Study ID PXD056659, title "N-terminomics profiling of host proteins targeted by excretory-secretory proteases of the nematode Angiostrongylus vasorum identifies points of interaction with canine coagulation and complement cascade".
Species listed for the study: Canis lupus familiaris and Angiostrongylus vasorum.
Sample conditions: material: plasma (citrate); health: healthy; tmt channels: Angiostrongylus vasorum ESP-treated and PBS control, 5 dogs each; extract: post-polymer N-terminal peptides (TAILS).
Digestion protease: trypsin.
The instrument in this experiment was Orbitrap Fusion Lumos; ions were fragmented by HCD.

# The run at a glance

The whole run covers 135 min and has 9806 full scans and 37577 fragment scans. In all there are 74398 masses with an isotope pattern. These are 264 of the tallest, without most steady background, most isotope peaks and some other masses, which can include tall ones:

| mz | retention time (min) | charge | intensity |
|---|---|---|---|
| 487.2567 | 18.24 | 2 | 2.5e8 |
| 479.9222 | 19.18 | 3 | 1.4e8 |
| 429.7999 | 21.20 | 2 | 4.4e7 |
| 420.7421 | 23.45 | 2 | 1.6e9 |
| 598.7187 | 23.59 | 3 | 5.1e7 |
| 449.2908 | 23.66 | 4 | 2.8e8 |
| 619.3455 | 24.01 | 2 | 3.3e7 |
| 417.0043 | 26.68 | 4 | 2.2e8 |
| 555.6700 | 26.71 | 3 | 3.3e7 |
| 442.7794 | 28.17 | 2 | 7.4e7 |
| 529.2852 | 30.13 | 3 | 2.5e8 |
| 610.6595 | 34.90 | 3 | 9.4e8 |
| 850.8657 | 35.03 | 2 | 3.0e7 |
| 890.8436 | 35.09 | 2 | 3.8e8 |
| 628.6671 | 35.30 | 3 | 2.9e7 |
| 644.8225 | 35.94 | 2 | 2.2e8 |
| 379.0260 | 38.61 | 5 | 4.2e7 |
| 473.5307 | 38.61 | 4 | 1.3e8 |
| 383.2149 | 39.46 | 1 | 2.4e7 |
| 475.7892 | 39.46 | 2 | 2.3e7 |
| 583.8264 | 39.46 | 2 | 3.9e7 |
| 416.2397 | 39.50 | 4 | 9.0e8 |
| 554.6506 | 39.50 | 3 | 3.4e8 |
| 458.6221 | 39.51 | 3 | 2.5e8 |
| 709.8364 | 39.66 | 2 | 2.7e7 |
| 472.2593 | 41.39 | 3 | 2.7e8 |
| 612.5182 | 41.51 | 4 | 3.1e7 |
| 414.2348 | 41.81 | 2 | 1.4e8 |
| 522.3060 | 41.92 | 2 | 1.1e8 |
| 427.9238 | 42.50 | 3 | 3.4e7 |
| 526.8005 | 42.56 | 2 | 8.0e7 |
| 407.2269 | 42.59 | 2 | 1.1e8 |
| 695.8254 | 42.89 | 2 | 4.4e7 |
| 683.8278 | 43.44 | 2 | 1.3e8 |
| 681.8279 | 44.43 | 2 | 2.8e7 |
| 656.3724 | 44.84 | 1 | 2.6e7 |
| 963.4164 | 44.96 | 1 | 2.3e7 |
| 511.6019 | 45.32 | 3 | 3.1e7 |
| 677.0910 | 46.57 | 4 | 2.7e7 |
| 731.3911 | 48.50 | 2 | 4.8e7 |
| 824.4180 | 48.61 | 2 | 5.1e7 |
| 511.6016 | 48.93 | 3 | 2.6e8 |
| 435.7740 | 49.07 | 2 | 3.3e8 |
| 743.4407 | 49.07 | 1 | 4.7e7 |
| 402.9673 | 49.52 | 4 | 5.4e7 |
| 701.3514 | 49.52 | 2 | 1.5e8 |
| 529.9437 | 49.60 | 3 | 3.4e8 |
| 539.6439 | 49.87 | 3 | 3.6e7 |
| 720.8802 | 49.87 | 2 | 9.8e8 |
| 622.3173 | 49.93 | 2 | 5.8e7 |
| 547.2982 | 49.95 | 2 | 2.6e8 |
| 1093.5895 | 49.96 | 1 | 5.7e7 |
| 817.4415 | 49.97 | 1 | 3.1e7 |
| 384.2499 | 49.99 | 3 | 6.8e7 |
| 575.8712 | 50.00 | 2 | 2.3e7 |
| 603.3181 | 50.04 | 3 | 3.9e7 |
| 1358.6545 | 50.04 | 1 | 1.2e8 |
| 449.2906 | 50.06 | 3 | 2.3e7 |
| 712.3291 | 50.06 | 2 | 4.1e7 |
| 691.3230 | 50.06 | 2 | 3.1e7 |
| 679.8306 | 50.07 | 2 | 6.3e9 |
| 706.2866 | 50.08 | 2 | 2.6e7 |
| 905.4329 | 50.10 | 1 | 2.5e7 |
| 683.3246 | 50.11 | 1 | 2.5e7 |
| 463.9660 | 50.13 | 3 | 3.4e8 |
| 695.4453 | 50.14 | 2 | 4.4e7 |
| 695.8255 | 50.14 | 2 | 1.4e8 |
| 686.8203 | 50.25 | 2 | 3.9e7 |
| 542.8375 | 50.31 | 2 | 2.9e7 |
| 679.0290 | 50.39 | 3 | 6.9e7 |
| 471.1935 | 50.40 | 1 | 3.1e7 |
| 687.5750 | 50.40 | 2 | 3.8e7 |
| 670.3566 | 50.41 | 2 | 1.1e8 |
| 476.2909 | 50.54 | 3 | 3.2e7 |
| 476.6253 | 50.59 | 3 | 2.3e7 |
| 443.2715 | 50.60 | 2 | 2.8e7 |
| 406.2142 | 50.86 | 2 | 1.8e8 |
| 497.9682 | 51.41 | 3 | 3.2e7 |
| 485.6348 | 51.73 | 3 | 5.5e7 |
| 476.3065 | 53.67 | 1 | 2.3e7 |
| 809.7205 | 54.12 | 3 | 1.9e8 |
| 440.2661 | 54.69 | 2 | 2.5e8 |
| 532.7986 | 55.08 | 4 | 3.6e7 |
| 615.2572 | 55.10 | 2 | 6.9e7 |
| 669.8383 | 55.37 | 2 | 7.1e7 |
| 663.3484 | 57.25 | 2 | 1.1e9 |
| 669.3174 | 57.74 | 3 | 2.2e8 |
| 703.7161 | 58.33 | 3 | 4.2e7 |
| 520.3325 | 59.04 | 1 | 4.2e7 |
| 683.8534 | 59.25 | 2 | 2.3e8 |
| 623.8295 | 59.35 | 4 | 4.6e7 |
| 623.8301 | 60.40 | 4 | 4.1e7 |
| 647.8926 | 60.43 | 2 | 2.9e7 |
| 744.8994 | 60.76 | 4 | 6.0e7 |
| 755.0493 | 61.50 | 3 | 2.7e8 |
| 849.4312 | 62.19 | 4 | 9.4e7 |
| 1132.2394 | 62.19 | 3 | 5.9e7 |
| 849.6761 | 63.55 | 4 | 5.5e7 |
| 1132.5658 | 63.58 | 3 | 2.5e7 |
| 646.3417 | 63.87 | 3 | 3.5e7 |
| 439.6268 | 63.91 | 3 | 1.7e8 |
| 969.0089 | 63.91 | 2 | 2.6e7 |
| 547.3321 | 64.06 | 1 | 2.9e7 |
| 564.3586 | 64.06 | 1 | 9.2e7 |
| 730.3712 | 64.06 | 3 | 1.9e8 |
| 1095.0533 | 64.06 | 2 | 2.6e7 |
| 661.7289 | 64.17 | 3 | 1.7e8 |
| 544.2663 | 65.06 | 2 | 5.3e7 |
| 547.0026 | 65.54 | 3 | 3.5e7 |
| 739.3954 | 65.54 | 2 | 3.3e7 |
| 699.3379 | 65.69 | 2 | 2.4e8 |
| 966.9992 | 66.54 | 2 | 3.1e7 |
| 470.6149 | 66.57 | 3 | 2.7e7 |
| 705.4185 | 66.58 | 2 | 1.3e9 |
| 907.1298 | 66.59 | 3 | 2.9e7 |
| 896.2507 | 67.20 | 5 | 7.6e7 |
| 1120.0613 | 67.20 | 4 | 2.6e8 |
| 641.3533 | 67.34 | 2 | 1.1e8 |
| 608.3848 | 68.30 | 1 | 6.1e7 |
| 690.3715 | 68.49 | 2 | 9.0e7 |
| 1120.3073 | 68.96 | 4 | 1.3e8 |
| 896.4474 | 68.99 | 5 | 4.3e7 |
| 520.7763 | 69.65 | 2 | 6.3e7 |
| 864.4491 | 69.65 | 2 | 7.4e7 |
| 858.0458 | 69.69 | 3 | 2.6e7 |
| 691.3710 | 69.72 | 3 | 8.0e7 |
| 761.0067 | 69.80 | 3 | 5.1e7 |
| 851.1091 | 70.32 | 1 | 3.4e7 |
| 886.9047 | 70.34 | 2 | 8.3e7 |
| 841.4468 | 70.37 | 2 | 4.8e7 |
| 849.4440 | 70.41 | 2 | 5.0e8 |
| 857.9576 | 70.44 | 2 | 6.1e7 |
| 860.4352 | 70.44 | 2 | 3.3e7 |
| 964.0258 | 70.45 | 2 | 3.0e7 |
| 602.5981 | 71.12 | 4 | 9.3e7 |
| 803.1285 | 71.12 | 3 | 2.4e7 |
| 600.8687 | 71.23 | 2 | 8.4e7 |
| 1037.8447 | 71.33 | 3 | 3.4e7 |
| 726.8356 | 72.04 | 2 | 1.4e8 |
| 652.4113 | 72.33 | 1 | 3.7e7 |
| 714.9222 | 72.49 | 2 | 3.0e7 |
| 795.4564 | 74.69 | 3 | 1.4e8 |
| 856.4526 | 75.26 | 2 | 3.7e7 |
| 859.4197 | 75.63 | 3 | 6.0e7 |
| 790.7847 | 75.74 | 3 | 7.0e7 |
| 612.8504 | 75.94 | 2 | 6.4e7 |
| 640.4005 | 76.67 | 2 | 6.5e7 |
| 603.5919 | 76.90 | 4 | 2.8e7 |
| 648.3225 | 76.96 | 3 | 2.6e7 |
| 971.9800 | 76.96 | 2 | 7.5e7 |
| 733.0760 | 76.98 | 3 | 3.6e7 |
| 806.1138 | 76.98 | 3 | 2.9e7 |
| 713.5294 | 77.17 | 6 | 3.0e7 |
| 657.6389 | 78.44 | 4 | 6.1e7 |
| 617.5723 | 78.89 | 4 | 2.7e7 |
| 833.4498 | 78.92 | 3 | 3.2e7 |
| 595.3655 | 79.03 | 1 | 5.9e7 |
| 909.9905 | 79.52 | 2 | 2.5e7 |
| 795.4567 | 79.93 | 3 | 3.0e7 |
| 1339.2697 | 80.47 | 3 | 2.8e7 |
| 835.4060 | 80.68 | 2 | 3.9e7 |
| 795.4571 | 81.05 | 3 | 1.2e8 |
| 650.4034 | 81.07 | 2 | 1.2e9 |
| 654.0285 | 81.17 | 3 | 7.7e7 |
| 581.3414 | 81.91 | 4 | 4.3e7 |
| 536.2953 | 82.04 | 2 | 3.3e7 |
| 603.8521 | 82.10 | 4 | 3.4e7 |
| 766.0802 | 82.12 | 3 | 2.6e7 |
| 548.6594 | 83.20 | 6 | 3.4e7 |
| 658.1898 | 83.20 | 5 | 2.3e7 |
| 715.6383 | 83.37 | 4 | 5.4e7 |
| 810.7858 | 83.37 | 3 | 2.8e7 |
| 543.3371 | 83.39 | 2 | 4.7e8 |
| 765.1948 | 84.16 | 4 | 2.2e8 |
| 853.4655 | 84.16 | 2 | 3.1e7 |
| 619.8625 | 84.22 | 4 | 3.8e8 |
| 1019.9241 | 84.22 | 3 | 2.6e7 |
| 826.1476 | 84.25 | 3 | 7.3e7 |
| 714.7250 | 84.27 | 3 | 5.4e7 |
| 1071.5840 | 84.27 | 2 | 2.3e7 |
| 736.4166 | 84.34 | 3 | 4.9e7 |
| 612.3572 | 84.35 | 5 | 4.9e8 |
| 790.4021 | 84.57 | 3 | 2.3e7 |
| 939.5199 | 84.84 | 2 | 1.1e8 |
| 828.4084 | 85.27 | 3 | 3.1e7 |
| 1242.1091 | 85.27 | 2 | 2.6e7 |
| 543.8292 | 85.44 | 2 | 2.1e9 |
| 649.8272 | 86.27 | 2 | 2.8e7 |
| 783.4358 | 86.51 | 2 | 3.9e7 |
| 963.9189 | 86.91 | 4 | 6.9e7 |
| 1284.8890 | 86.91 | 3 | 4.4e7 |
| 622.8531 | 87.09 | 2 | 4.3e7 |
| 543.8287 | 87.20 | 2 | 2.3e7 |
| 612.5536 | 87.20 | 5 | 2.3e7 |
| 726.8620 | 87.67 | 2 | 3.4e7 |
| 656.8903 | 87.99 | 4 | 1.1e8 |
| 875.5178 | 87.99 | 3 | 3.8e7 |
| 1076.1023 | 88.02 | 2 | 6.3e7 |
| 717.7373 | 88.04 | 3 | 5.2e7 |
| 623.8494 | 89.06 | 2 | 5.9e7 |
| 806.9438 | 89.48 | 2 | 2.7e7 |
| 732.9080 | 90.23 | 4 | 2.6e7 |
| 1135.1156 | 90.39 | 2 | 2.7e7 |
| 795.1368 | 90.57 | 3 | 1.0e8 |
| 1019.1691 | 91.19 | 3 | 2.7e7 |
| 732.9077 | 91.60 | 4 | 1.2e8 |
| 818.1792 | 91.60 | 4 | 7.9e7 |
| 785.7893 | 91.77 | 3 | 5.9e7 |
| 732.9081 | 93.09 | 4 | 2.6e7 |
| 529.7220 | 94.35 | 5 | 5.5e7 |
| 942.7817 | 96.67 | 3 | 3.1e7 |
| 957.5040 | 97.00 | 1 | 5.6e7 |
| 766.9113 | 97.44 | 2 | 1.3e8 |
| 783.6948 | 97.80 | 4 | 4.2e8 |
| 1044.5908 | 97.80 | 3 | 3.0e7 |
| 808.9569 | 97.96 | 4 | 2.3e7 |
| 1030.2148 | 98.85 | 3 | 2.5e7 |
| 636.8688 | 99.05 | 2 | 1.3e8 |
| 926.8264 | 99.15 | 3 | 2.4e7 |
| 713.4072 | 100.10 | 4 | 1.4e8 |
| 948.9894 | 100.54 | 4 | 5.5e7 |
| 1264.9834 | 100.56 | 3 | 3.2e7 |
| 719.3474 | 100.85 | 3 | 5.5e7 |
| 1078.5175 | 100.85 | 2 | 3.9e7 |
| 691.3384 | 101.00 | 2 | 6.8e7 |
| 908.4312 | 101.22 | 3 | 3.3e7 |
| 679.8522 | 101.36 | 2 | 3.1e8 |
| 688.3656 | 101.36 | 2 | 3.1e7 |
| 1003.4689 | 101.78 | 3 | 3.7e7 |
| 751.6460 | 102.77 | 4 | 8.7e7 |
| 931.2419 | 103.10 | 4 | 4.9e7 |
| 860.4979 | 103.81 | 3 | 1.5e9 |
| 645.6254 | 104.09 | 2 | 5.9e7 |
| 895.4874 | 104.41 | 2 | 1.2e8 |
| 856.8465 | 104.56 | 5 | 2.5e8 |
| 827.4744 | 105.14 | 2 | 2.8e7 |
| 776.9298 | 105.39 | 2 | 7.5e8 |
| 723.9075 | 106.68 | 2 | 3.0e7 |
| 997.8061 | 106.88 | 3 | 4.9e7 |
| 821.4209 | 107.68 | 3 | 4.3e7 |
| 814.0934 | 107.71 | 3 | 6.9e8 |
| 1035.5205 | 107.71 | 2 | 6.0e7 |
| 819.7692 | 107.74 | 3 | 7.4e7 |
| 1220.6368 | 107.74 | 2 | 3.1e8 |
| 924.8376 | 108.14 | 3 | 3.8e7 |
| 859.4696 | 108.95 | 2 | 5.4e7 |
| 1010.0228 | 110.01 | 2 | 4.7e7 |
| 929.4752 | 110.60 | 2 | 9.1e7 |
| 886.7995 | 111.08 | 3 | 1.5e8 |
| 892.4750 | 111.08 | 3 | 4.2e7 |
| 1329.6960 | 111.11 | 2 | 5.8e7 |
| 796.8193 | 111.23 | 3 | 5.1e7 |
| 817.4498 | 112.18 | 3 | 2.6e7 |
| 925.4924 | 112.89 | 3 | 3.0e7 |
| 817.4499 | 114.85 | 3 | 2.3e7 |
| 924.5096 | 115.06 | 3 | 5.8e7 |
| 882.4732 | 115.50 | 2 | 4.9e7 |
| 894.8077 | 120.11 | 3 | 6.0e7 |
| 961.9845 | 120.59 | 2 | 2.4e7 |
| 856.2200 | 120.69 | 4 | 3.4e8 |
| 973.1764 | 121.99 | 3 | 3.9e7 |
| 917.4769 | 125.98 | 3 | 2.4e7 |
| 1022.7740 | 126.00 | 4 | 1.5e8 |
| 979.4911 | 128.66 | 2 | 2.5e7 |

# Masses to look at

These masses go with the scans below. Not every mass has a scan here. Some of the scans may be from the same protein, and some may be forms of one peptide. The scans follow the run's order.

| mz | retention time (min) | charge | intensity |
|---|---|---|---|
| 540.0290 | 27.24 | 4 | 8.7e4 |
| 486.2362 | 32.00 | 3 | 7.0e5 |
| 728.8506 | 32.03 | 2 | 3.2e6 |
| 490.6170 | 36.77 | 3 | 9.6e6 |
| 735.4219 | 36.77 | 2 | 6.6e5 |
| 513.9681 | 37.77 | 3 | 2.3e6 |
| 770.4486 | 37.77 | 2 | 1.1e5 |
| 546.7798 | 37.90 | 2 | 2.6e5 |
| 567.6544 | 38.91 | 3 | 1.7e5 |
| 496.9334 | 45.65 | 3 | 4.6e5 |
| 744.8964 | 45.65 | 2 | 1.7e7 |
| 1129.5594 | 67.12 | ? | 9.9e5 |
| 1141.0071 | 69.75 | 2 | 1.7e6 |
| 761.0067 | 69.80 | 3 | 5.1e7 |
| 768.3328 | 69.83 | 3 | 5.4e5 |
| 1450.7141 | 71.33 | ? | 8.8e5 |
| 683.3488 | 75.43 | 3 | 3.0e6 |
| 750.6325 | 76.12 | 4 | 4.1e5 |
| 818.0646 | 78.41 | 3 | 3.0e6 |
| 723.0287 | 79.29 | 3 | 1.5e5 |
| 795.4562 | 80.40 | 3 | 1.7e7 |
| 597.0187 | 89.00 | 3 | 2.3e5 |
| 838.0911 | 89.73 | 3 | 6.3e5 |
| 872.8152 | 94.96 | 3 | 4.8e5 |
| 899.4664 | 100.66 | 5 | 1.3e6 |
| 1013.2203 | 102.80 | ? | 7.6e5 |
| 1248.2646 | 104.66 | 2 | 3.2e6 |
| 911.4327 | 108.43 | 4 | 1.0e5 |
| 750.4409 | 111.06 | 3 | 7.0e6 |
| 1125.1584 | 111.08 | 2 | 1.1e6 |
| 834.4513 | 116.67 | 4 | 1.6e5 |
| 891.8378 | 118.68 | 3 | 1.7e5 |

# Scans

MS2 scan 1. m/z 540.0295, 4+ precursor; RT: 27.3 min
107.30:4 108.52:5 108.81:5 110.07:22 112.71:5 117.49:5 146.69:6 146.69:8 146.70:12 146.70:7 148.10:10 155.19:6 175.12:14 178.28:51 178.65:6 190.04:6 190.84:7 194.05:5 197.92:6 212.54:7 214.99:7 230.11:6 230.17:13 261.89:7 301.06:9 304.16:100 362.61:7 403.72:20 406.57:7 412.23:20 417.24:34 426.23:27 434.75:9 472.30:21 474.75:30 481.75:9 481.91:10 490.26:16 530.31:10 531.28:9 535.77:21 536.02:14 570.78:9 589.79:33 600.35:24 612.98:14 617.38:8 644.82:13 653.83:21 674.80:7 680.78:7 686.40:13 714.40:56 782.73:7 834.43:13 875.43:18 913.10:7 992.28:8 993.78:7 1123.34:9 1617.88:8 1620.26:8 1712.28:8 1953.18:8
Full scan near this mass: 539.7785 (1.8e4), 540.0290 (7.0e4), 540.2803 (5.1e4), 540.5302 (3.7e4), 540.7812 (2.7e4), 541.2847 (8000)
Peak annotations: y1 175.12, y2 304.16, y5(2+) 417.24, y6(2+) 474.75, y8(2+) 589.79, y9(2+) 653.83, y10(3+) 481.91, b2 472.30, b3 600.35, b4 714.40, b5(2+) 426.23, b6(2+) 490.26, y9-18(2+) 644.82, b5-17 834.43, b6-17(2+) 481.75, a4 686.40, p-17(4+) 535.77, int. QT 230.11, int. N(deam)GK(tmt) 530.31, Imm-H 110.07, intact tag 230.17, p-17(4+) 13C 536.02
Candidate peptides:
1) (tmt)-EIQNHQTEN(deam)GK(tmt)DER (98%)

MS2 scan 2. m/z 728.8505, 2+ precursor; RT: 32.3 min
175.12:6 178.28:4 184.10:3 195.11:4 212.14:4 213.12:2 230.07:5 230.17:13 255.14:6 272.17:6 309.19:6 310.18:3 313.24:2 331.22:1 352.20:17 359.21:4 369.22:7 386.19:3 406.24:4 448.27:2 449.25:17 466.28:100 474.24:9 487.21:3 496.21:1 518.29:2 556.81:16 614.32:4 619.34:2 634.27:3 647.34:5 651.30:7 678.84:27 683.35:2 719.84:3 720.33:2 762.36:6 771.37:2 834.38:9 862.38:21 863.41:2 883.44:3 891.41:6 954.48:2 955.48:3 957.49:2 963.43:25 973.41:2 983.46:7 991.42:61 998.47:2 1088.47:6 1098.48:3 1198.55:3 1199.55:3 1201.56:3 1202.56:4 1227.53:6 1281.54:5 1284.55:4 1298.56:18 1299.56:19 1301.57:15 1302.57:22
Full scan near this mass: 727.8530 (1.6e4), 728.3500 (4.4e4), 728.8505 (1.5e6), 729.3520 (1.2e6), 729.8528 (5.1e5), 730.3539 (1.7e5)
Peak annotations: y1 175.12, y2 272.17, y3 369.22, y4 466.28, y7 983.46, y8 1098.48, b1 359.21, b2 474.24, b3 634.27, b4 862.38, b5 991.42, b5(2+) 496.21, b6 1088.47, y2-17 255.14, y3-17 352.20, y4-18 448.27, y4-17 449.25, b5-18 973.41, b5-18(2+) 487.21, a1 331.22, a4 834.38, a5 963.43, p-18(2+) 719.84, p-17(2+) 720.33, int. PP 195.11, intact tag 230.17
Candidate peptides:
1) (tmt)-EDC(cam)K(succ)EPPPR (90%)

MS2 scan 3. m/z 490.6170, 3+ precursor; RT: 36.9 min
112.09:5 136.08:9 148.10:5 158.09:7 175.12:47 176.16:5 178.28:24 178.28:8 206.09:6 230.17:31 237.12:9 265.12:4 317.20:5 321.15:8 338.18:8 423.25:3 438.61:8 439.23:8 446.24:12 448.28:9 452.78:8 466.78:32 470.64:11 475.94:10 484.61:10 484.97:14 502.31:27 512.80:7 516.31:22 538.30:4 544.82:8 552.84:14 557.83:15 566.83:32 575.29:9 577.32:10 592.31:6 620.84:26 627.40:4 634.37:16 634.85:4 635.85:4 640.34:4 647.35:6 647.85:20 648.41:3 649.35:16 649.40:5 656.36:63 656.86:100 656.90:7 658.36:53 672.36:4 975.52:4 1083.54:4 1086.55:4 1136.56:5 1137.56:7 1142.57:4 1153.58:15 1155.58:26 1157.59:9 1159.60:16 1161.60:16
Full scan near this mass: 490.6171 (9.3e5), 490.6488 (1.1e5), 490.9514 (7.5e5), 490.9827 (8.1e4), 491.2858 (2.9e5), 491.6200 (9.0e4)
Peak annotations: y1 175.12, y2 338.18, y3 439.23, y4 538.30, y5(2+) 448.28, y6(2+) 512.80, y7(2+) 577.32, b1 317.20, b2 446.24, b3 575.29, b4(2+) 466.78, b5(2+) 516.31, b6(2+) 566.83, y1-17 158.09, y2-17 321.15, b6-18(2+) 557.83, p-18(3+) 484.61, Imm-R-17 112.09, Imm-Y 136.08, intact tag 230.17
Candidate peptides:
1) (tmt)-SEEK(tmt)VTYR (99%)

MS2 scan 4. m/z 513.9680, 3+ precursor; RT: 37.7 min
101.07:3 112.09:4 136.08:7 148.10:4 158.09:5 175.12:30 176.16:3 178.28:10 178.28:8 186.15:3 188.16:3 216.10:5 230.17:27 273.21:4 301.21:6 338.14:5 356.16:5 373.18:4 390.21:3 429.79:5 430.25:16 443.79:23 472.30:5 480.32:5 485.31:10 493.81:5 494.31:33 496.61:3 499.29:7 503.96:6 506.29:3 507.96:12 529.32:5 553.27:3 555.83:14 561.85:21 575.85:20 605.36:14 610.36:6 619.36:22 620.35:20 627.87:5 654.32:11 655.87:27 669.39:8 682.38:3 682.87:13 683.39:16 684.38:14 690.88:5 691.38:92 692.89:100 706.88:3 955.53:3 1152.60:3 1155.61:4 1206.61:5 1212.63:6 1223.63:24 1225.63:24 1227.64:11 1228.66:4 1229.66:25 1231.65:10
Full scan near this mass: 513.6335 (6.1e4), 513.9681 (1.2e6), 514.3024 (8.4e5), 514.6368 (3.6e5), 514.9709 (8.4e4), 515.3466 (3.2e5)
Peak annotations: y1 175.12, y3 390.21, y4 553.27, y5 654.32, y6(2+) 506.29, y7(2+) 555.83, y8(2+) 620.35, b1 301.21, b2 430.25, b3 529.32, b4(2+) 443.79, b5(2+) 494.31, b6(2+) 575.85, b7(2+) 619.36, b8(2+) 683.39, y1-17 158.09, y3-17 373.18, b5-18(2+) 485.31, b7-18(2+) 610.36, a1 273.21, p-18(3+) 507.96, Imm-Q 101.07, Imm-R-17 112.09, Imm-Y 136.08, intact tag 230.17
Candidate peptides:
1) (tmt)-AEVK(tmt)TYSQR (99%)

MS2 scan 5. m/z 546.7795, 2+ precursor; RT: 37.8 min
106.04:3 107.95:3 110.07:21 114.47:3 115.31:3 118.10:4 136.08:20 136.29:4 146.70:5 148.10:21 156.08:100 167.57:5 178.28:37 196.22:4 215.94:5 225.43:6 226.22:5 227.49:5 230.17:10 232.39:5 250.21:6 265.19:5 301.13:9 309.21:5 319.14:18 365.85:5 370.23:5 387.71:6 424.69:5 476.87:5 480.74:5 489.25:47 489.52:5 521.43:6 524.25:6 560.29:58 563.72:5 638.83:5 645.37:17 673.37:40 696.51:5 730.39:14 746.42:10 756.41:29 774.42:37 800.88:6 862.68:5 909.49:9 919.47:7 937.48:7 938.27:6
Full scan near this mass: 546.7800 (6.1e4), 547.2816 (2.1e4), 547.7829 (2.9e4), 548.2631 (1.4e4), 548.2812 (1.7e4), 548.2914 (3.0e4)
Peak annotations: y1 156.08, y2 319.14, b3 489.25, b4 560.29, b5 673.37, b6 774.42, b7 937.48, y2-18 301.13, b6-18 756.41, b7-18 919.47, a5 645.37, a6 746.42, a7 909.49, Imm-H 110.07, Imm-Y 136.08, intact tag 230.17
Candidate peptides:
1) (tmt)-SGDAITYH (98%)

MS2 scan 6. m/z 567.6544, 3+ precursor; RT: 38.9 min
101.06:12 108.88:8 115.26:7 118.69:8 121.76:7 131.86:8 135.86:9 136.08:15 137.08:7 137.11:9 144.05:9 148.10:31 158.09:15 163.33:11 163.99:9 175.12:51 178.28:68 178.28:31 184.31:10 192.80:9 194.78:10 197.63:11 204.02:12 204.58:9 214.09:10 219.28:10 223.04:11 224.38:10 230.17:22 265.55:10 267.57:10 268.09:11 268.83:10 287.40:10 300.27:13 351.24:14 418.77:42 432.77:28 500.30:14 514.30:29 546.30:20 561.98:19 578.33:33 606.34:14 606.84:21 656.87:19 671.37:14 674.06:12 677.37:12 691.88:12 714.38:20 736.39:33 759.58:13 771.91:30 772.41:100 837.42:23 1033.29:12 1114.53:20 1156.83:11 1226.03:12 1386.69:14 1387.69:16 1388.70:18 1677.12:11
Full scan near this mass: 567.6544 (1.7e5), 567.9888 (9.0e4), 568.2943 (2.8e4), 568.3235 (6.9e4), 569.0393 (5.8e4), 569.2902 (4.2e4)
Peak annotations: y1 175.12, y5 546.30, y7 837.42, y9 1114.53, b2(2+) 351.24, b3(2+) 432.77, b4(2+) 514.30, b5(2+) 578.33, b6(2+) 606.84, b8(2+) 714.38, y1-17 158.09, p-17(3+) 561.98, Imm-Y 136.08, intact tag 230.17
Candidate peptides:
1) (tmt)-K(tmt)NYYQGQSVR (99%)

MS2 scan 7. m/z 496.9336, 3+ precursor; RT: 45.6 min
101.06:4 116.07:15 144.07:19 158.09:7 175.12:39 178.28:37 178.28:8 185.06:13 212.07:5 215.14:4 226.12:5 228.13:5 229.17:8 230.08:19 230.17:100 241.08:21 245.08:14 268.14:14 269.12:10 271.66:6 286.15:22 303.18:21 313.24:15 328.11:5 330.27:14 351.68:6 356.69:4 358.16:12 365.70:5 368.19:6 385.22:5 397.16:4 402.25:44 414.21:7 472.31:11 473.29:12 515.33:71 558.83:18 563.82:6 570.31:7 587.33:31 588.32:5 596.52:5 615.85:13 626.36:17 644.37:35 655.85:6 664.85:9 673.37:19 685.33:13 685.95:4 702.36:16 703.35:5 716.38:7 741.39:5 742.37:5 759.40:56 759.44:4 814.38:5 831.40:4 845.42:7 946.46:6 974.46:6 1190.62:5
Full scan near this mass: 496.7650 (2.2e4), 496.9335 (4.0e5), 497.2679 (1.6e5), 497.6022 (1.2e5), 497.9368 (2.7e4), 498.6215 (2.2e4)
Peak annotations: y1 175.12, y2 303.18, y3 402.25, y4 515.33, y5 644.37, y6 759.40, y7(2+) 558.83, y8(2+) 615.85, y9(2+) 673.37, b1 144.07, b4(2+) 365.70, b5 845.42, b6 974.46, y1-17 158.09, y2-17 286.15, y3-17 385.22, y5-18 626.36, y6-18 741.39, y6-17 742.37, y9-17(2+) 664.85, b2-18 241.08, b4-18(2+) 356.69, b5-18(2+) 414.21, a1 116.07, a6 946.46, int. VQ 228.13, int. DN 230.08, int. DE 245.08, int. DEL 358.16, int. NK(tmt) 472.31, int. K(tmt)D 473.29, int. DNK(tmt) 587.33, int. DNK(tmt)D 702.36, int. NK(tmt)DE 716.38, intact tag 230.17
Candidate peptides:
1) (ac)-TDNK(tmt)DELVQR (99%)

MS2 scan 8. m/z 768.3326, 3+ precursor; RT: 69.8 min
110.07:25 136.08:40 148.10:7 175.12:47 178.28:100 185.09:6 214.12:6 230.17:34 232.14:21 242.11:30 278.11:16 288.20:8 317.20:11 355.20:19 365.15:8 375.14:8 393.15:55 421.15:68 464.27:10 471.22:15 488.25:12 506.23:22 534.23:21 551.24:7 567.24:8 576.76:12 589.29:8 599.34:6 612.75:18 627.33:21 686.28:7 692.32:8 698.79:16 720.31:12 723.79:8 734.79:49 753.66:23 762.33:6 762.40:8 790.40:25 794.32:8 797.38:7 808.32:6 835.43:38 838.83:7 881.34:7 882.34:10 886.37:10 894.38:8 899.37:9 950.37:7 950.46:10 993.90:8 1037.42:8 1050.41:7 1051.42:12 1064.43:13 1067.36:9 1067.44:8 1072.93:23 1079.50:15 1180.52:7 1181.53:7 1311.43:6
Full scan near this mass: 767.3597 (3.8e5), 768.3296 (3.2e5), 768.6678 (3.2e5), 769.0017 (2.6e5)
Peak annotations: y1 175.12, y4 488.25, y5 589.29, y7 835.43, y8 950.46, y9(2+) 551.24, y13(2+) 838.83, y15(2+) 993.90, b1 317.20, b2 464.27, b3 627.33, b4 790.40, b9(2+) 734.79, b10(2+) 808.32, y4-17 471.22, b12-18(2+) 899.37, a3 599.34, a4 762.40, p-18(3+) 762.33, Imm-H 110.07, Imm-Y 136.08, intact tag 230.17
Candidate peptides:
1) (tmt)-SFYYHC(cam)DEDFVTPSER with a sodium ion in place of a proton (+21.982 Da); the site is not settled (90%)

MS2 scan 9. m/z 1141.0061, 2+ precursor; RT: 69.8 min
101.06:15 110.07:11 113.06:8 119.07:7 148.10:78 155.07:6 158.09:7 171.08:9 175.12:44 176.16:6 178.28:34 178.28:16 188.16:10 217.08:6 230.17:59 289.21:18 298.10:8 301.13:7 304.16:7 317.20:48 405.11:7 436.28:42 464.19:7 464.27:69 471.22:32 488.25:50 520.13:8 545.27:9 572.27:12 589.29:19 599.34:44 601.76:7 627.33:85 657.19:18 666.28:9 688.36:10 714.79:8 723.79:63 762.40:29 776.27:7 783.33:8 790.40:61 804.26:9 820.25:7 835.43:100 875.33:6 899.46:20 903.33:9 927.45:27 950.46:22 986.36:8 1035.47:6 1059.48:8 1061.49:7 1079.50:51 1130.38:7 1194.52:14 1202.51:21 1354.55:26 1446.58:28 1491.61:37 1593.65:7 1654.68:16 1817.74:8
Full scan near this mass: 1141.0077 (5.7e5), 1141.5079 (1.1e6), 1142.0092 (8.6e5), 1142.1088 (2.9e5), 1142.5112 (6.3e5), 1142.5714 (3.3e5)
Relative to scan 8, this peptide measures about 21.98 Da lighter. Recurring here: scan 8's b2, b3, b4, y1, y4, y5, y7 and y8. Shifted by that mass, divided by the ion's charge: scan 8's b9(2+) to 723.79.
Peak annotations: y1 175.12, y2 304.16, y4 488.25, y5 589.29, y6 688.36, y7 835.43, y8 950.46, y9 1079.50, y10 1194.52, y11 1354.55, y12 1491.61, y13 1654.68, y14 1817.74, b1 317.20, b2 464.27, b3 627.33, b4 790.40, b5 927.45, b7 1202.51, b8(2+) 666.28, b9 1446.58, b9(2+) 723.79, b10 1593.65, y1-17 158.09, y4-17 471.22, y5-17 572.27, y9-18 1061.49, b9-18(2+) 714.79, a1 289.21, a2 436.28, a3 599.34, a4 762.40, a5 899.46, int. SE 217.08, int. HC(cam) 298.10, int. YH 301.13, int. C(cam)DE 405.11, int. YYH 464.19, int. C(cam)DED 520.13, Imm-H 110.07, intact tag 230.17
Candidate peptides:
1) (tmt)-SFYYHC(cam)DEDFVTPSER (99%)

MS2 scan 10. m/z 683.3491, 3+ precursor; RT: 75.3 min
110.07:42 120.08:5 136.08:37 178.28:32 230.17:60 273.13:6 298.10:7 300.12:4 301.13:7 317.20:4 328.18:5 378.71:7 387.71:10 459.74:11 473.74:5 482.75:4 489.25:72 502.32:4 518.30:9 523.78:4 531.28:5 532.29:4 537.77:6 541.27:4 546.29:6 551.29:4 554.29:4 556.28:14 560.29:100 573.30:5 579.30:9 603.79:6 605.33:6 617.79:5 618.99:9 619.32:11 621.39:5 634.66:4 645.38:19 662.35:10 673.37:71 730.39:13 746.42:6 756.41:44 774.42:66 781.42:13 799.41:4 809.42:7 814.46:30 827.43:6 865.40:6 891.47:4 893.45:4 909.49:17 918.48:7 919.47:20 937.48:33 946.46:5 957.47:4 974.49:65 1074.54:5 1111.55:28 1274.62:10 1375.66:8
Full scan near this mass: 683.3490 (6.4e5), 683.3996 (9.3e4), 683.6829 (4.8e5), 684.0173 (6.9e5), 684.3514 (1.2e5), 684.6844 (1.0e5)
Compared with scan 5, this peptide measures about 955.48 Da heavier. Recurring here: scan 5's b3, b4, b5, b6 and b7. Moved by the same mass: scan 5's y1 to 1111.55 (y7 here), y2 to 1274.62 (y8 here).
Peak annotations: y5 814.46, y6 974.49, y7 1111.55, y7(2+) 556.28, y8 1274.62, y9 1375.66, b1 317.20, b3 489.25, b4 560.29, b5 673.37, b6 774.42, b7 937.48, b8 1074.54, b8(2+) 537.77, b9(2+) 617.79, y6-17 957.47, b6-18 756.41, b7-18 919.47, a4 532.29, a5 645.38, a6 746.42, a7 909.49, int. YH-28 273.13, int. HC(cam) 298.10, int. YH 301.13, int. K(tmt)SG 502.32, int. C(cam)K(tmt) 518.30, int. C(cam)K(tmt)S 605.33, int. C(cam)K(tmt)SG 662.35, Imm-H 110.07, Imm-F 120.08, Imm-Y 136.08, intact tag 230.17
Candidate peptides:
1) (tmt)-SGDAITYHC(cam)K(tmt)SGFF (99%)

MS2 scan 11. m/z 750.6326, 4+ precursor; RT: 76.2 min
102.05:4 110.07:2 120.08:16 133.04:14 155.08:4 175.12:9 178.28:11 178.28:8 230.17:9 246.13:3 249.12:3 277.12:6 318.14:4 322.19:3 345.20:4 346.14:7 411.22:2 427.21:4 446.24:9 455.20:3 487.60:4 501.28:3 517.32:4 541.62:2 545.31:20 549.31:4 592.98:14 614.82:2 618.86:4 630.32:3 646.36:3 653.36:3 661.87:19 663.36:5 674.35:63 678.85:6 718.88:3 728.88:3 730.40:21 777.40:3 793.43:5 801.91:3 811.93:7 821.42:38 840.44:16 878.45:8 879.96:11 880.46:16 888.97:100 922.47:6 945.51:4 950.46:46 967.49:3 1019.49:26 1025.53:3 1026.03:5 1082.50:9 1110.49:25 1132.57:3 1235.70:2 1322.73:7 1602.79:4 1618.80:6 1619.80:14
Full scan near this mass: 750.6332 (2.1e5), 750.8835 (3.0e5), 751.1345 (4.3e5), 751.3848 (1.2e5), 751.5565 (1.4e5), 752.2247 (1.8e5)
Peak annotations: y1 175.12, y2 322.19, y4 549.31, y5 663.36, y6 777.40, y7 878.45, y8 1235.70, y9 1322.73, y9(2+) 661.87, y10(2+) 730.40, y11(2+) 811.93, y11(3+) 541.62, y12(2+) 840.44, y13(2+) 888.97, y13(3+) 592.98, y14(2+) 945.51, y15(2+) 1025.53, b1 345.20, b2 446.24, b3 545.31, b4 674.35, b5 821.42, b6 950.46, b7 1110.49, y9-17(2+) 653.36, y13-18(2+) 879.96, y13-17(2+) 880.46, a3 517.32, a4 646.36, a5 793.43, a6 922.47, a7 1082.50, int. PG 155.08, int. EF-28 249.12, int. EF 277.12, int. PGY 318.14, int. PGYH 455.20, Imm-E 102.05, Imm-H 110.07, Imm-F 120.08, Imm-C(cam) 133.04, intact tag 230.17, y15(2+) 13C 1026.03
Candidate peptides:
1) (tmt)-DTVEFEC(cam)IPGYHSK(tmt)TNNQVFR (99%)

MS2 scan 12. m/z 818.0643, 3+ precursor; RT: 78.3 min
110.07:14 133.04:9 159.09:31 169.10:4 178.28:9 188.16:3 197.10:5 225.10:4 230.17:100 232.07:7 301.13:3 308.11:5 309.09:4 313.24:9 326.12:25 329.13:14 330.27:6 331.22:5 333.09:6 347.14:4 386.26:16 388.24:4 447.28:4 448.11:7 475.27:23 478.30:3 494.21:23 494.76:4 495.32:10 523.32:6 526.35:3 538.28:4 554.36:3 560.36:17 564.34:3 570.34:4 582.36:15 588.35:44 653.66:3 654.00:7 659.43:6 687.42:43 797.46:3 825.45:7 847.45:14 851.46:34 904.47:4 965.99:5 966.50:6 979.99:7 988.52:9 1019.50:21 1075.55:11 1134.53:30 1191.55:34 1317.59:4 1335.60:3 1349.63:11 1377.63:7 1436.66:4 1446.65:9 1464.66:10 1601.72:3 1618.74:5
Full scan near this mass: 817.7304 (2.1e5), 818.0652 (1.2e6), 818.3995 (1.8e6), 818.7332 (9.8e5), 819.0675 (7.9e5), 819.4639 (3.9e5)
Peak annotations: y2 326.12, y4 494.21, y5 851.46, y6 988.52, y6(2+) 494.76, y7 1075.55, y7(2+) 538.28, b1 331.22, b2 388.24, b3 475.27, b4 588.35, b5 687.42, b6 847.45, b7 904.47, b8 1019.50, b9 1134.53, b10 1191.55, b11 1377.63, b12 1464.66, b13 1601.72, b14(2+) 979.99, y2-18 308.11, b4-18 570.34, b12-18 1446.65, a3 447.28, a4 560.36, a5 659.43, a11 1349.63, a12 1436.66, int. PA 169.10, int. SH-28 197.10, int. SH 225.10, int. AC(cam) 232.07, int. PAC(cam) 329.13, int. C(cam)GD 333.09, int. C(cam)GDD 448.11, int. HK(tmt) 495.32, int. K(tmt)PA 526.35, int. SHK(tmt)-18 564.34, int. SHK(tmt) 582.36, Imm-H 110.07, Imm-C(cam) 133.04, Imm-W 159.09, intact tag 230.17
Candidate peptides:
1) (tmt)-TGSIVC(cam)GDDGWSHK(tmt)PAC(cam)F (99%)

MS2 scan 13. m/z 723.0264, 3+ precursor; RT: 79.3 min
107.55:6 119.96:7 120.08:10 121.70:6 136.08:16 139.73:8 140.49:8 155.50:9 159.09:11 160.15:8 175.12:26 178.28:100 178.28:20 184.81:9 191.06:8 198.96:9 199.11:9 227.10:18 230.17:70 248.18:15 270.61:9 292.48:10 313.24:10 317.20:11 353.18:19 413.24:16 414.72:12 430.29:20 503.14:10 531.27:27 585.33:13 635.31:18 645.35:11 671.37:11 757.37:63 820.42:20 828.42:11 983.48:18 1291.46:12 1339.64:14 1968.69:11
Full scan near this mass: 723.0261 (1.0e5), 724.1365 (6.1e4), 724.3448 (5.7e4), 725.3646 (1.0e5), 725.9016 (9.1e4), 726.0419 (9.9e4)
Peak annotations: y1 175.12, y4 531.27, y6 757.37, y11 1339.64, b1 317.20, b2 430.29, b5 828.42, b5(2+) 414.72, Imm-W 159.09, intact tag 230.17
Candidate peptides:
1) (tmt)-SIHC(cam)TPEGWIPEVPC(cam)R (85%)

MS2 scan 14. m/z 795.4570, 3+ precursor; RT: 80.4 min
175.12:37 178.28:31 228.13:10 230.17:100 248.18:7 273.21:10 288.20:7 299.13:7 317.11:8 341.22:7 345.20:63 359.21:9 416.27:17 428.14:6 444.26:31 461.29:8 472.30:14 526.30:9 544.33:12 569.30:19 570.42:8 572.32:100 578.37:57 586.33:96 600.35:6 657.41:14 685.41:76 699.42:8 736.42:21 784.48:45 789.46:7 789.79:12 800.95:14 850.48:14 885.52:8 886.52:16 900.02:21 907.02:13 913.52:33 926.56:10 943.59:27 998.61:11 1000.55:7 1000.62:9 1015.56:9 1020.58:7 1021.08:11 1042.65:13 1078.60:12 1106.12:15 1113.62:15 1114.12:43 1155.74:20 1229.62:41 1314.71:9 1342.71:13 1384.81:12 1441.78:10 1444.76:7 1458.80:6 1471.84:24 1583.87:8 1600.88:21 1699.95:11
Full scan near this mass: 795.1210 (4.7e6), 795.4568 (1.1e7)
Peak annotations: y1 175.12, y2 288.20, y6 586.33, y7 943.59, y7(2+) 472.30, y8 1042.65, y9 1155.74, y9(2+) 578.37, y12 1384.81, y13 1471.84, y13(2+) 736.42, y14 1600.88, y14(2+) 800.95, y15 1699.95, y15(2+) 850.48, y16(2+) 907.02, b1 359.21, b3 572.32, b4 685.41, b5 784.48, b6 913.52, b7 1000.55, b10 1229.62, b11 1342.71, b12 1441.78, b13(2+) 900.02, y6-17 569.30, y7-17 926.56, y14-17 1583.87, a3 544.33, a4 657.41, a6 885.52, a11 1314.71, p-18(3+) 789.46, p-17(3+) 789.79, int. NL 228.13, int. PGGS 299.13, int. SGGD 317.11, int. LVK(tmt) 570.42, intact tag 230.17
Candidate peptides:
1) (tmt)-EVNLVESGGDLVK(tmt)PGGSLR (75%)

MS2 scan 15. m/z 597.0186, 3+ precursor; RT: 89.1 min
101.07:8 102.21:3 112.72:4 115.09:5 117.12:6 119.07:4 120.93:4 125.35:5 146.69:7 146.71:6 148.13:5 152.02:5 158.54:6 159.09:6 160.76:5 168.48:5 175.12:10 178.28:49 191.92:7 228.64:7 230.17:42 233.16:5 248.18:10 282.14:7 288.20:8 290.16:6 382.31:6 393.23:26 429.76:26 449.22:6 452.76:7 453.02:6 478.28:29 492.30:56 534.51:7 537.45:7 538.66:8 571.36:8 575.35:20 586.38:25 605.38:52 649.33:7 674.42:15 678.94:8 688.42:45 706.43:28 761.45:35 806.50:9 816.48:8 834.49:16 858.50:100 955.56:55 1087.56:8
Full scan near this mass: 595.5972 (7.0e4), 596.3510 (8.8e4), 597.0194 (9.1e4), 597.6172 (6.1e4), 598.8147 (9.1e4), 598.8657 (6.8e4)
Peak annotations: y1 175.12, y2 288.20, y5 575.35, y8 858.50, y8(2+) 429.76, y9 955.56, y9(2+) 478.28, b2 492.30, b6 834.49, b6-18 816.48, a6 806.50, intact tag 230.17
Candidate peptides:
1) (tmt)-VYASALPSVPVTSLR (60%)

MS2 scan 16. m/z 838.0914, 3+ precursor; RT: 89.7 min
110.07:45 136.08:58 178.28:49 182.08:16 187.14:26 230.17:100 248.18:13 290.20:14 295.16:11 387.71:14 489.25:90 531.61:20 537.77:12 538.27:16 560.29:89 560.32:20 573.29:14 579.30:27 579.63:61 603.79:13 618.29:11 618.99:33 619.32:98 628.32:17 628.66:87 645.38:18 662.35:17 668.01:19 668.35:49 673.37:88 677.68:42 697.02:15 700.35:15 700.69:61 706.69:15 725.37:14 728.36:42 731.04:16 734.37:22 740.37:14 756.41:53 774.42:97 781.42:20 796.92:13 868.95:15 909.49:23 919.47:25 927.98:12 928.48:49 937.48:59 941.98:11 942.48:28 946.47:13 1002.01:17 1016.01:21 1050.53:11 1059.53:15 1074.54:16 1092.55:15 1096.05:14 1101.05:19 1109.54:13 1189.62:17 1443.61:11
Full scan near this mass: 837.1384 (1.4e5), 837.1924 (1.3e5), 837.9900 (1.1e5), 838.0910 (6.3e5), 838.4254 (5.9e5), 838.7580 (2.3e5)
Compared with scan 10, the neutral mass is about 464.23 Da heavier. Shared peaks include scan 10's b3, b4, b5, b6, b7, b8 and b8(2+).
Peak annotations: y1 182.08, y2 295.16, b3 489.25, b4 560.29, b5 673.37, b6 774.42, b7 937.48, b8 1074.54, b8(2+) 537.77, b13(2+) 941.98, b16(2+) 1109.54, b6-18 756.41, b7-18 919.47, b16-17(2+) 1101.05, a5 645.38, a7 909.49, int. C(cam)K(tmt)SG 662.35, Imm-H 110.07, Imm-Y 136.08, intact tag 230.17
Candidate peptides:
1) (tmt)-SGDAITYHC(cam)K(tmt)SGFFSTIY (99%)

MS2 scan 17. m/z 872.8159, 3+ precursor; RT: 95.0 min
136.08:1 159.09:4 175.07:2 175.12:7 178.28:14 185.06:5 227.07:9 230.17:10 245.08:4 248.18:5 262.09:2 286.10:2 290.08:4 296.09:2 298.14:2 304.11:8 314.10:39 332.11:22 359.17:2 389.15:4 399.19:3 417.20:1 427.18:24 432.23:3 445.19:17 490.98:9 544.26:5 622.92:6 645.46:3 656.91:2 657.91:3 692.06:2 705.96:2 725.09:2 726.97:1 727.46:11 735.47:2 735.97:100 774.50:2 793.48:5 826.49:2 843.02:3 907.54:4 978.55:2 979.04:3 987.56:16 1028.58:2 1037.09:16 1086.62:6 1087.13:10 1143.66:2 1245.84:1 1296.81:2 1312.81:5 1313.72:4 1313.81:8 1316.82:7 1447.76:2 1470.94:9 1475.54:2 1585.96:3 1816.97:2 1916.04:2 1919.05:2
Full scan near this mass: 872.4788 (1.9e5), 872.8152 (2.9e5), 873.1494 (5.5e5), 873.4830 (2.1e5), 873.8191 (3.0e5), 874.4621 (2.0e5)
Peak annotations: y1 175.12, y3 645.46, y4 774.50, y6(2+) 622.92, y8 1470.94, y8(2+) 735.97, y9 1585.96, y9(2+) 793.48, y10(2+) 843.02, y11(2+) 907.54, y12(2+) 987.56, y13(2+) 1037.09, y14(2+) 1086.62, b2 245.08, b3 332.11, b4 445.19, b5 544.26, y8-18(2+) 726.97, y8-17(2+) 727.46, y12-18(2+) 978.55, y12-17(2+) 979.04, y13-17(2+) 1028.58, b2-18 227.07, b3-18 314.10, b4-18 427.18, a3 304.11, a4 417.20, int. C(cam)E-28 262.09, int. C(cam)E 290.08, int. VVC(cam) 359.17, int. VC(cam)E 389.15, int. PELK(tmt)E 826.49, intact tag 230.17, y14(2+) 13C 1087.13
Candidate peptides:
1) (ac)-SDSLVVC(cam)EVDPELK(tmt)EK(tmt)LR (99%)

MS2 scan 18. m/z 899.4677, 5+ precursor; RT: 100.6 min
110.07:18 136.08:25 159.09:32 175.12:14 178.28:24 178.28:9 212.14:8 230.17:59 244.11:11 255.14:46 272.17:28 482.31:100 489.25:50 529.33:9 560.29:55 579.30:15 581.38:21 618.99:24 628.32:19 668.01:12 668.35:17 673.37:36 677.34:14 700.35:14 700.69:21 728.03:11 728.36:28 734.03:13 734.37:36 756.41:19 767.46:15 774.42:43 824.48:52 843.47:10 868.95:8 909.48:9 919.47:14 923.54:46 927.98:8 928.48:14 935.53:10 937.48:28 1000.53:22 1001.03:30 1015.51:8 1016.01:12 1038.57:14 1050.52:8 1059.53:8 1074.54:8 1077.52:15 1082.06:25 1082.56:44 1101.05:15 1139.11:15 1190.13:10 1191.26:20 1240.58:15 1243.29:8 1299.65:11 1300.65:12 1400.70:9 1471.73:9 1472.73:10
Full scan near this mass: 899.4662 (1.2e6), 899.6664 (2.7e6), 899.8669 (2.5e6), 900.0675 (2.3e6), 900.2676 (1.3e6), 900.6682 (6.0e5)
Compared with scan 16, the neutral mass is about 1981.05 Da heavier. The peaks in common include that scan's b3, b4, b5, b6, b7 and b8.
Peak annotations: y1 175.12, y2 272.17, y4 482.31, y5 581.38, y6 767.46, y7 824.48, y8 923.54, y9 1038.57, y11 1299.65, y12 1400.70, y13 1471.73, y16(2+) 1000.53, y17(2+) 1082.06, b3 489.25, b4 560.29, b5 673.37, b6 774.42, b7 937.48, b8 1074.54, b12(3+) 579.30, b13(3+) 628.32, b14(2+) 1015.51, b14(3+) 677.34, y2-17 255.14, b6-18 756.41, b7-18 919.47, b16-17(2+) 1101.05, a7 909.48, int. GW 244.11, int. GNK(tmt) 529.33, Imm-H 110.07, Imm-Y 136.08, Imm-W 159.09, intact tag 230.17, y16(2+) 13C 1001.03, b14(2+) 13C 1016.01, y17(2+) 13C 1082.56, y11 13C 1300.65, y13 13C 1472.73
Candidate peptides:
1) (tmt)-SGDAITYHC(cam)K(tmt)SGFFSTIYGNK(tmt)ATC(cam)TDVGWVPLPR (99%)

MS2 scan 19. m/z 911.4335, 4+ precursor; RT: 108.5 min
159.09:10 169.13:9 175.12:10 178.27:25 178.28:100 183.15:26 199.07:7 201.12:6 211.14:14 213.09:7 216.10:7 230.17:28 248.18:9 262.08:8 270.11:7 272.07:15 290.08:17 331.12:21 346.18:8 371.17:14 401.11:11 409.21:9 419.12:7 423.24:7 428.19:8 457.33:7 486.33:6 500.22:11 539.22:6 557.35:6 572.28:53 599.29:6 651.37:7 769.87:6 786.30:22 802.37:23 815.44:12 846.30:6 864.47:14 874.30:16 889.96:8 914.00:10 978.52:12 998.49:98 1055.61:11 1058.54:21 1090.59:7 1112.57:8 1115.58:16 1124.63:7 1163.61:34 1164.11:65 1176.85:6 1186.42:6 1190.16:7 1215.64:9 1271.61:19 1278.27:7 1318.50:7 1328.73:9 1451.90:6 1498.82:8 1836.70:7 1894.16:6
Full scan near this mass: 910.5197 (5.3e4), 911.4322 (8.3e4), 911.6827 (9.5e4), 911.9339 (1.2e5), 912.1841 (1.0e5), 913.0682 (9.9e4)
Peak annotations: y1 175.12, y3 346.18, y5 572.28, y7 802.37, y9 998.49, y11 1271.61, y13(2+) 864.47, y14(2+) 914.00, y15(2+) 978.52, y16(2+) 1058.54, y18(2+) 1163.61, b2 290.08, b3 419.12, b7 874.30, b2-18 272.07, b3-18 401.11, a2 262.08, int. PDG 270.11, int. TND 331.12, int. PIC(cam) 371.17, int. PIC(cam)E 500.22, int. PIC(cam)EV 599.29, Imm-W 159.09, intact tag 230.17, y18(2+) 13C 1164.11
Candidate peptides:
1) EC(cam)EPDGWTNDIPIC(cam)EVVK(tmt)C(cam)LPVTEPENGR (99%)

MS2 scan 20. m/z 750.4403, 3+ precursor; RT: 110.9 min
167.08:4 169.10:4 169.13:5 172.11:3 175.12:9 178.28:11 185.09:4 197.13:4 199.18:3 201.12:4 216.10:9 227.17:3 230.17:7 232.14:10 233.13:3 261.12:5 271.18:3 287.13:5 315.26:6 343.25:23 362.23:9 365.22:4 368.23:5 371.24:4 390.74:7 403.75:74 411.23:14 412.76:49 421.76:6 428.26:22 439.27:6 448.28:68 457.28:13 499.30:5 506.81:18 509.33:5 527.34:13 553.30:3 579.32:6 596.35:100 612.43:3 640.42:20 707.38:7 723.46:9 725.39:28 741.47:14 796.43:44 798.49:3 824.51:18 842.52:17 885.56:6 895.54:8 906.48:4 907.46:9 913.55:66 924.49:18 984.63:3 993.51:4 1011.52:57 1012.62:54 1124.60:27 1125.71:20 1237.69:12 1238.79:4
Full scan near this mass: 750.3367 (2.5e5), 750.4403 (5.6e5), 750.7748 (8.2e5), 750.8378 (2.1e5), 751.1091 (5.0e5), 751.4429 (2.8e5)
Peak annotations: y1 175.12, y2 232.14, y4 428.26, y5 499.30, y6 596.35, y7 725.39, y8 796.43, y9 924.49, y10 1011.52, y11 1124.60, y12 1237.69, b1 343.25, b3 527.34, b4 640.42, b5 741.47, b6 842.52, b7 913.55, b8 1012.62, b9 1125.71, b10 1238.79, y4-17 411.23, y6-17 579.32, y7-18 707.38, y9-18 906.48, y9-17 907.46, y10-18 993.51, b3-18 509.33, b5-18 723.46, b6-18 824.51, b7-18 895.54, a1 315.26, a4 612.43, a7 885.56, a8 984.63, int. PS-18 167.08, int. PA 169.10, int. PV-28 169.13, int. PS 185.09, int. PV 197.13, int. LL-28 199.18, int. SL 201.12, int. SQ 216.10, int. LL 227.17, int. SQA 287.13, int. PAPV 365.22, intact tag 230.17
Candidate peptides:
1) (tmt)-IPSLTTAVLLSQAEPAPVGR (99%)

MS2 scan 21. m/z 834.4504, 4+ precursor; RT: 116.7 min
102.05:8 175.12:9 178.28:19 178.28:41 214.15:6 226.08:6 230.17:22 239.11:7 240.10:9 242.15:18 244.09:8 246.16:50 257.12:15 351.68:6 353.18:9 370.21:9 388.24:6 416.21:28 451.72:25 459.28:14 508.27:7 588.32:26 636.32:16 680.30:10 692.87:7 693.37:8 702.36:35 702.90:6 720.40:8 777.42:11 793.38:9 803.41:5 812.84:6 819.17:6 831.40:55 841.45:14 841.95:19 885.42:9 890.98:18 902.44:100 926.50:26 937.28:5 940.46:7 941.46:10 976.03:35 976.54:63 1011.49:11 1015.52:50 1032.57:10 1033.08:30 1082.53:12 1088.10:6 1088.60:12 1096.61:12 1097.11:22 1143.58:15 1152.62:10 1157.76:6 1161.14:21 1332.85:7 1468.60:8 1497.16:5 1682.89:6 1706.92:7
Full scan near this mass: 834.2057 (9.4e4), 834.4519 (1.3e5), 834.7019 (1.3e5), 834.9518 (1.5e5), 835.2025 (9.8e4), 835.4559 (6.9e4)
Peak annotations: y1 175.12, y2 246.16, y6 680.30, y7 793.38, y8 940.46, y9 1011.49, y10 1082.53, y11(2+) 720.40, y12(2+) 777.42, y13(2+) 841.45, y14(2+) 890.98, y15(2+) 926.50, y16(2+) 976.03, y17(2+) 1032.57, y18(2+) 1096.61, b2 388.24, b3 459.28, b4 588.32, b5 702.36, b6 831.40, b7 902.44, b8 1015.52, b9 1143.58, y18-17(2+) 1088.10, b7-17 885.42, a6 803.41, int. LQ-28 214.15, int. EN-18 226.08, int. LQ 242.15, int. EN 244.09, int. QQ 257.12, int. LQQ 370.21, Imm-E 102.05, intact tag 230.17, y13(2+) 13C 841.95, y16(2+) 13C 976.54, y18-17(2+) 13C 1088.60, y18(2+) 13C 1097.11
Candidate peptides:
1) (tmt)-SAAENEALQQLVAVQNK(tmt)AAFLSMTDAR (99%)

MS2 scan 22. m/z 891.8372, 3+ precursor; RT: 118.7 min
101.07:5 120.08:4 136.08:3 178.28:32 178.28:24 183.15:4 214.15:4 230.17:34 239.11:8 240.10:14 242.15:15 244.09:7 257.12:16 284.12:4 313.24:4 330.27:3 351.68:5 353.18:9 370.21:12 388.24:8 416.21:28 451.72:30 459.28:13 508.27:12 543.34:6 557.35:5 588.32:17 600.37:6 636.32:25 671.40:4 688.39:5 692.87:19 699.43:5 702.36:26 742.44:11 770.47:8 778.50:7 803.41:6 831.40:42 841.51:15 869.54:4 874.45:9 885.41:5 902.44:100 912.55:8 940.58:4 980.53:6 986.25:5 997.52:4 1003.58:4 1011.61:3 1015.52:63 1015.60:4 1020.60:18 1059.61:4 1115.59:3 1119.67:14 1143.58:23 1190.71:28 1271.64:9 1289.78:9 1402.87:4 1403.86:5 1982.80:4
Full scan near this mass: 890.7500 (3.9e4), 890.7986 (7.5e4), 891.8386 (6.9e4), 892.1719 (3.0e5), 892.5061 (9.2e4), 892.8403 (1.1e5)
Compared with scan 21, this peptide measures about 661.28 Da lighter. The peaks in common include that scan's b2, b3, b4, b5, b6, b7, b8 and b9.
Peak annotations: y5 778.50, y7 1020.60, y8 1119.67, y9 1190.71, y10 1289.78, y11 1402.87, b2 388.24, b3 459.28, b4 588.32, b5 702.36, b6 831.40, b7 902.44, b8 1015.52, b9 1143.58, b10 1271.64, y7-17 1003.58, b7-17 885.41, b8-18 997.52, a6 803.41, a7 874.45, a9 1115.59, int. LQ-28 214.15, int. LQ 242.15, int. EN 244.09, int. QQ 257.12, int. LQQ 370.21, int. NK(tmt)A 543.34, int. QNK(tmt) 600.37, int. QNK(tmt)A 671.40, int. VQNK(tmt) 699.43, Imm-Q 101.07, Imm-F 120.08, intact tag 230.17, y11 13C 1403.86
Candidate peptides:
1) (tmt)-SAAENEALQQLVAVQNK(tmt)AAFL (99%)

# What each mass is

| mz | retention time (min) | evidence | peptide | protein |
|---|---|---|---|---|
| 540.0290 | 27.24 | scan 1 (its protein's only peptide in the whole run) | (tmt)-EIQNHQTEN(deam)GK(tmt)DER | ADAMDEC1 (rests on one peptide) |
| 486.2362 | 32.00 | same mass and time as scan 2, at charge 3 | (tmt)-EDC(cam)K(succ)EPPPR | CFH |
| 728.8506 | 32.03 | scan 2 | (tmt)-EDC(cam)K(succ)EPPPR | CFH |
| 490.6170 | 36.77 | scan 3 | (tmt)-SEEK(tmt)VTYR | CFH |
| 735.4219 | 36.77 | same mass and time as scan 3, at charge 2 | (tmt)-SEEK(tmt)VTYR | CFH |
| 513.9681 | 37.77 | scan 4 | (tmt)-AEVK(tmt)TYSQR | SFTPD |
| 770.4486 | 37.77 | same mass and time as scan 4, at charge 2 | (tmt)-AEVK(tmt)TYSQR | SFTPD |
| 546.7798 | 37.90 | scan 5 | (tmt)-SGDAITYH | CFH |
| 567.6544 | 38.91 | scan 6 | (tmt)-K(tmt)NYYQGQSVR | CFH |
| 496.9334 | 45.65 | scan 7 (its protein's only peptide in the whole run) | (ac)-TDNK(tmt)DELVQR | 14-3-3 protein (G0YXZ2) (rests on one peptide) |
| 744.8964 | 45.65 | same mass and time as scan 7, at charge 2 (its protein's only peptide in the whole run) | (ac)-TDNK(tmt)DELVQR | 14-3-3 protein (G0YXZ2) (rests on one peptide) |
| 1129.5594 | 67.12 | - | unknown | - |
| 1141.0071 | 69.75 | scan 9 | (tmt)-SFYYHC(cam)DEDFVTPSER | CFH |
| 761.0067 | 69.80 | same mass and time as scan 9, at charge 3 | (tmt)-SFYYHC(cam)DEDFVTPSER | CFH |
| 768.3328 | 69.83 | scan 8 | (tmt)-SFYYHC(cam)DEDFVTPSER with a sodium ion in place of a proton (+21.982 Da); the site is not settled | CFH |
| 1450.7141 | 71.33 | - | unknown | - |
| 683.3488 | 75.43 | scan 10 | (tmt)-SGDAITYHC(cam)K(tmt)SGFF | CFH |
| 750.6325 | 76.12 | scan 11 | (tmt)-DTVEFEC(cam)IPGYHSK(tmt)TNNQVFR | CFH |
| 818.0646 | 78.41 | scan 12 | (tmt)-TGSIVC(cam)GDDGWSHK(tmt)PAC(cam)F | CFH |
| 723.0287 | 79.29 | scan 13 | (tmt)-SIHC(cam)TPEGWIPEVPC(cam)R | CFH |
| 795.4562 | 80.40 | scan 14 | (tmt)-EVNLVESGGDLVK(tmt)PGGSLR (uncertain) | - |
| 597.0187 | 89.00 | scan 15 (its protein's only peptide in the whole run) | (tmt)-VYASALPSVPVTSLR (uncertain) | P-type domain-containing protein (A0A8C0QKH2), if the peptide is right (rests on one peptide) |
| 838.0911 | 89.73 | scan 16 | (tmt)-SGDAITYHC(cam)K(tmt)SGFFSTIY | CFH |
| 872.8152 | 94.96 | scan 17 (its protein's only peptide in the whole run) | (ac)-SDSLVVC(cam)EVDPELK(tmt)EK(tmt)LR | GMFG (rests on one peptide) |
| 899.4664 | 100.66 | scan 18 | (tmt)-SGDAITYHC(cam)K(tmt)SGFFSTIYGNK(tmt)ATC(cam)TDVGWVPLPR | CFH |
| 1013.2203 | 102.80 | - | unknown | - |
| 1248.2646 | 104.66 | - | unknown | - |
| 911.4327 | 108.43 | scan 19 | EC(cam)EPDGWTNDIPIC(cam)EVVK(tmt)C(cam)LPVTEPENGR | CFH |
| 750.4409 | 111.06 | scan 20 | (tmt)-IPSLTTAVLLSQAEPAPVGR | HGFAC |
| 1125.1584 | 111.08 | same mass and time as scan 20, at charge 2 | (tmt)-IPSLTTAVLLSQAEPAPVGR | HGFAC |
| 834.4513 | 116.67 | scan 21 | (tmt)-SAAENEALQQLVAVQNK(tmt)AAFLSMTDAR | SFTPD |
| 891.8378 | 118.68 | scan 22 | (tmt)-SAAENEALQQLVAVQNK(tmt)AAFL | SFTPD |

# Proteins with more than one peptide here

- Scans 2, 3, 5, 6, 8, 9, 10, 11, 12, 13, 16, 18 and 19: 12 peptides of Complement factor H (CFH, A0A8C0S2A6, Canis lupus). These scans cover residues 19-27, 128-156, 286-319, 350-365, 369-384, 401-410, 544-561, 1015-1022 and 1199-1219 of its 1233 residues.
- Scans 4, 21 and 22: 3 peptides of Surfactant protein D (SFTPD, A0A8C0LX87, Canis lupus). These scans cover residues 21-29 and 293-319 of its 375 residues.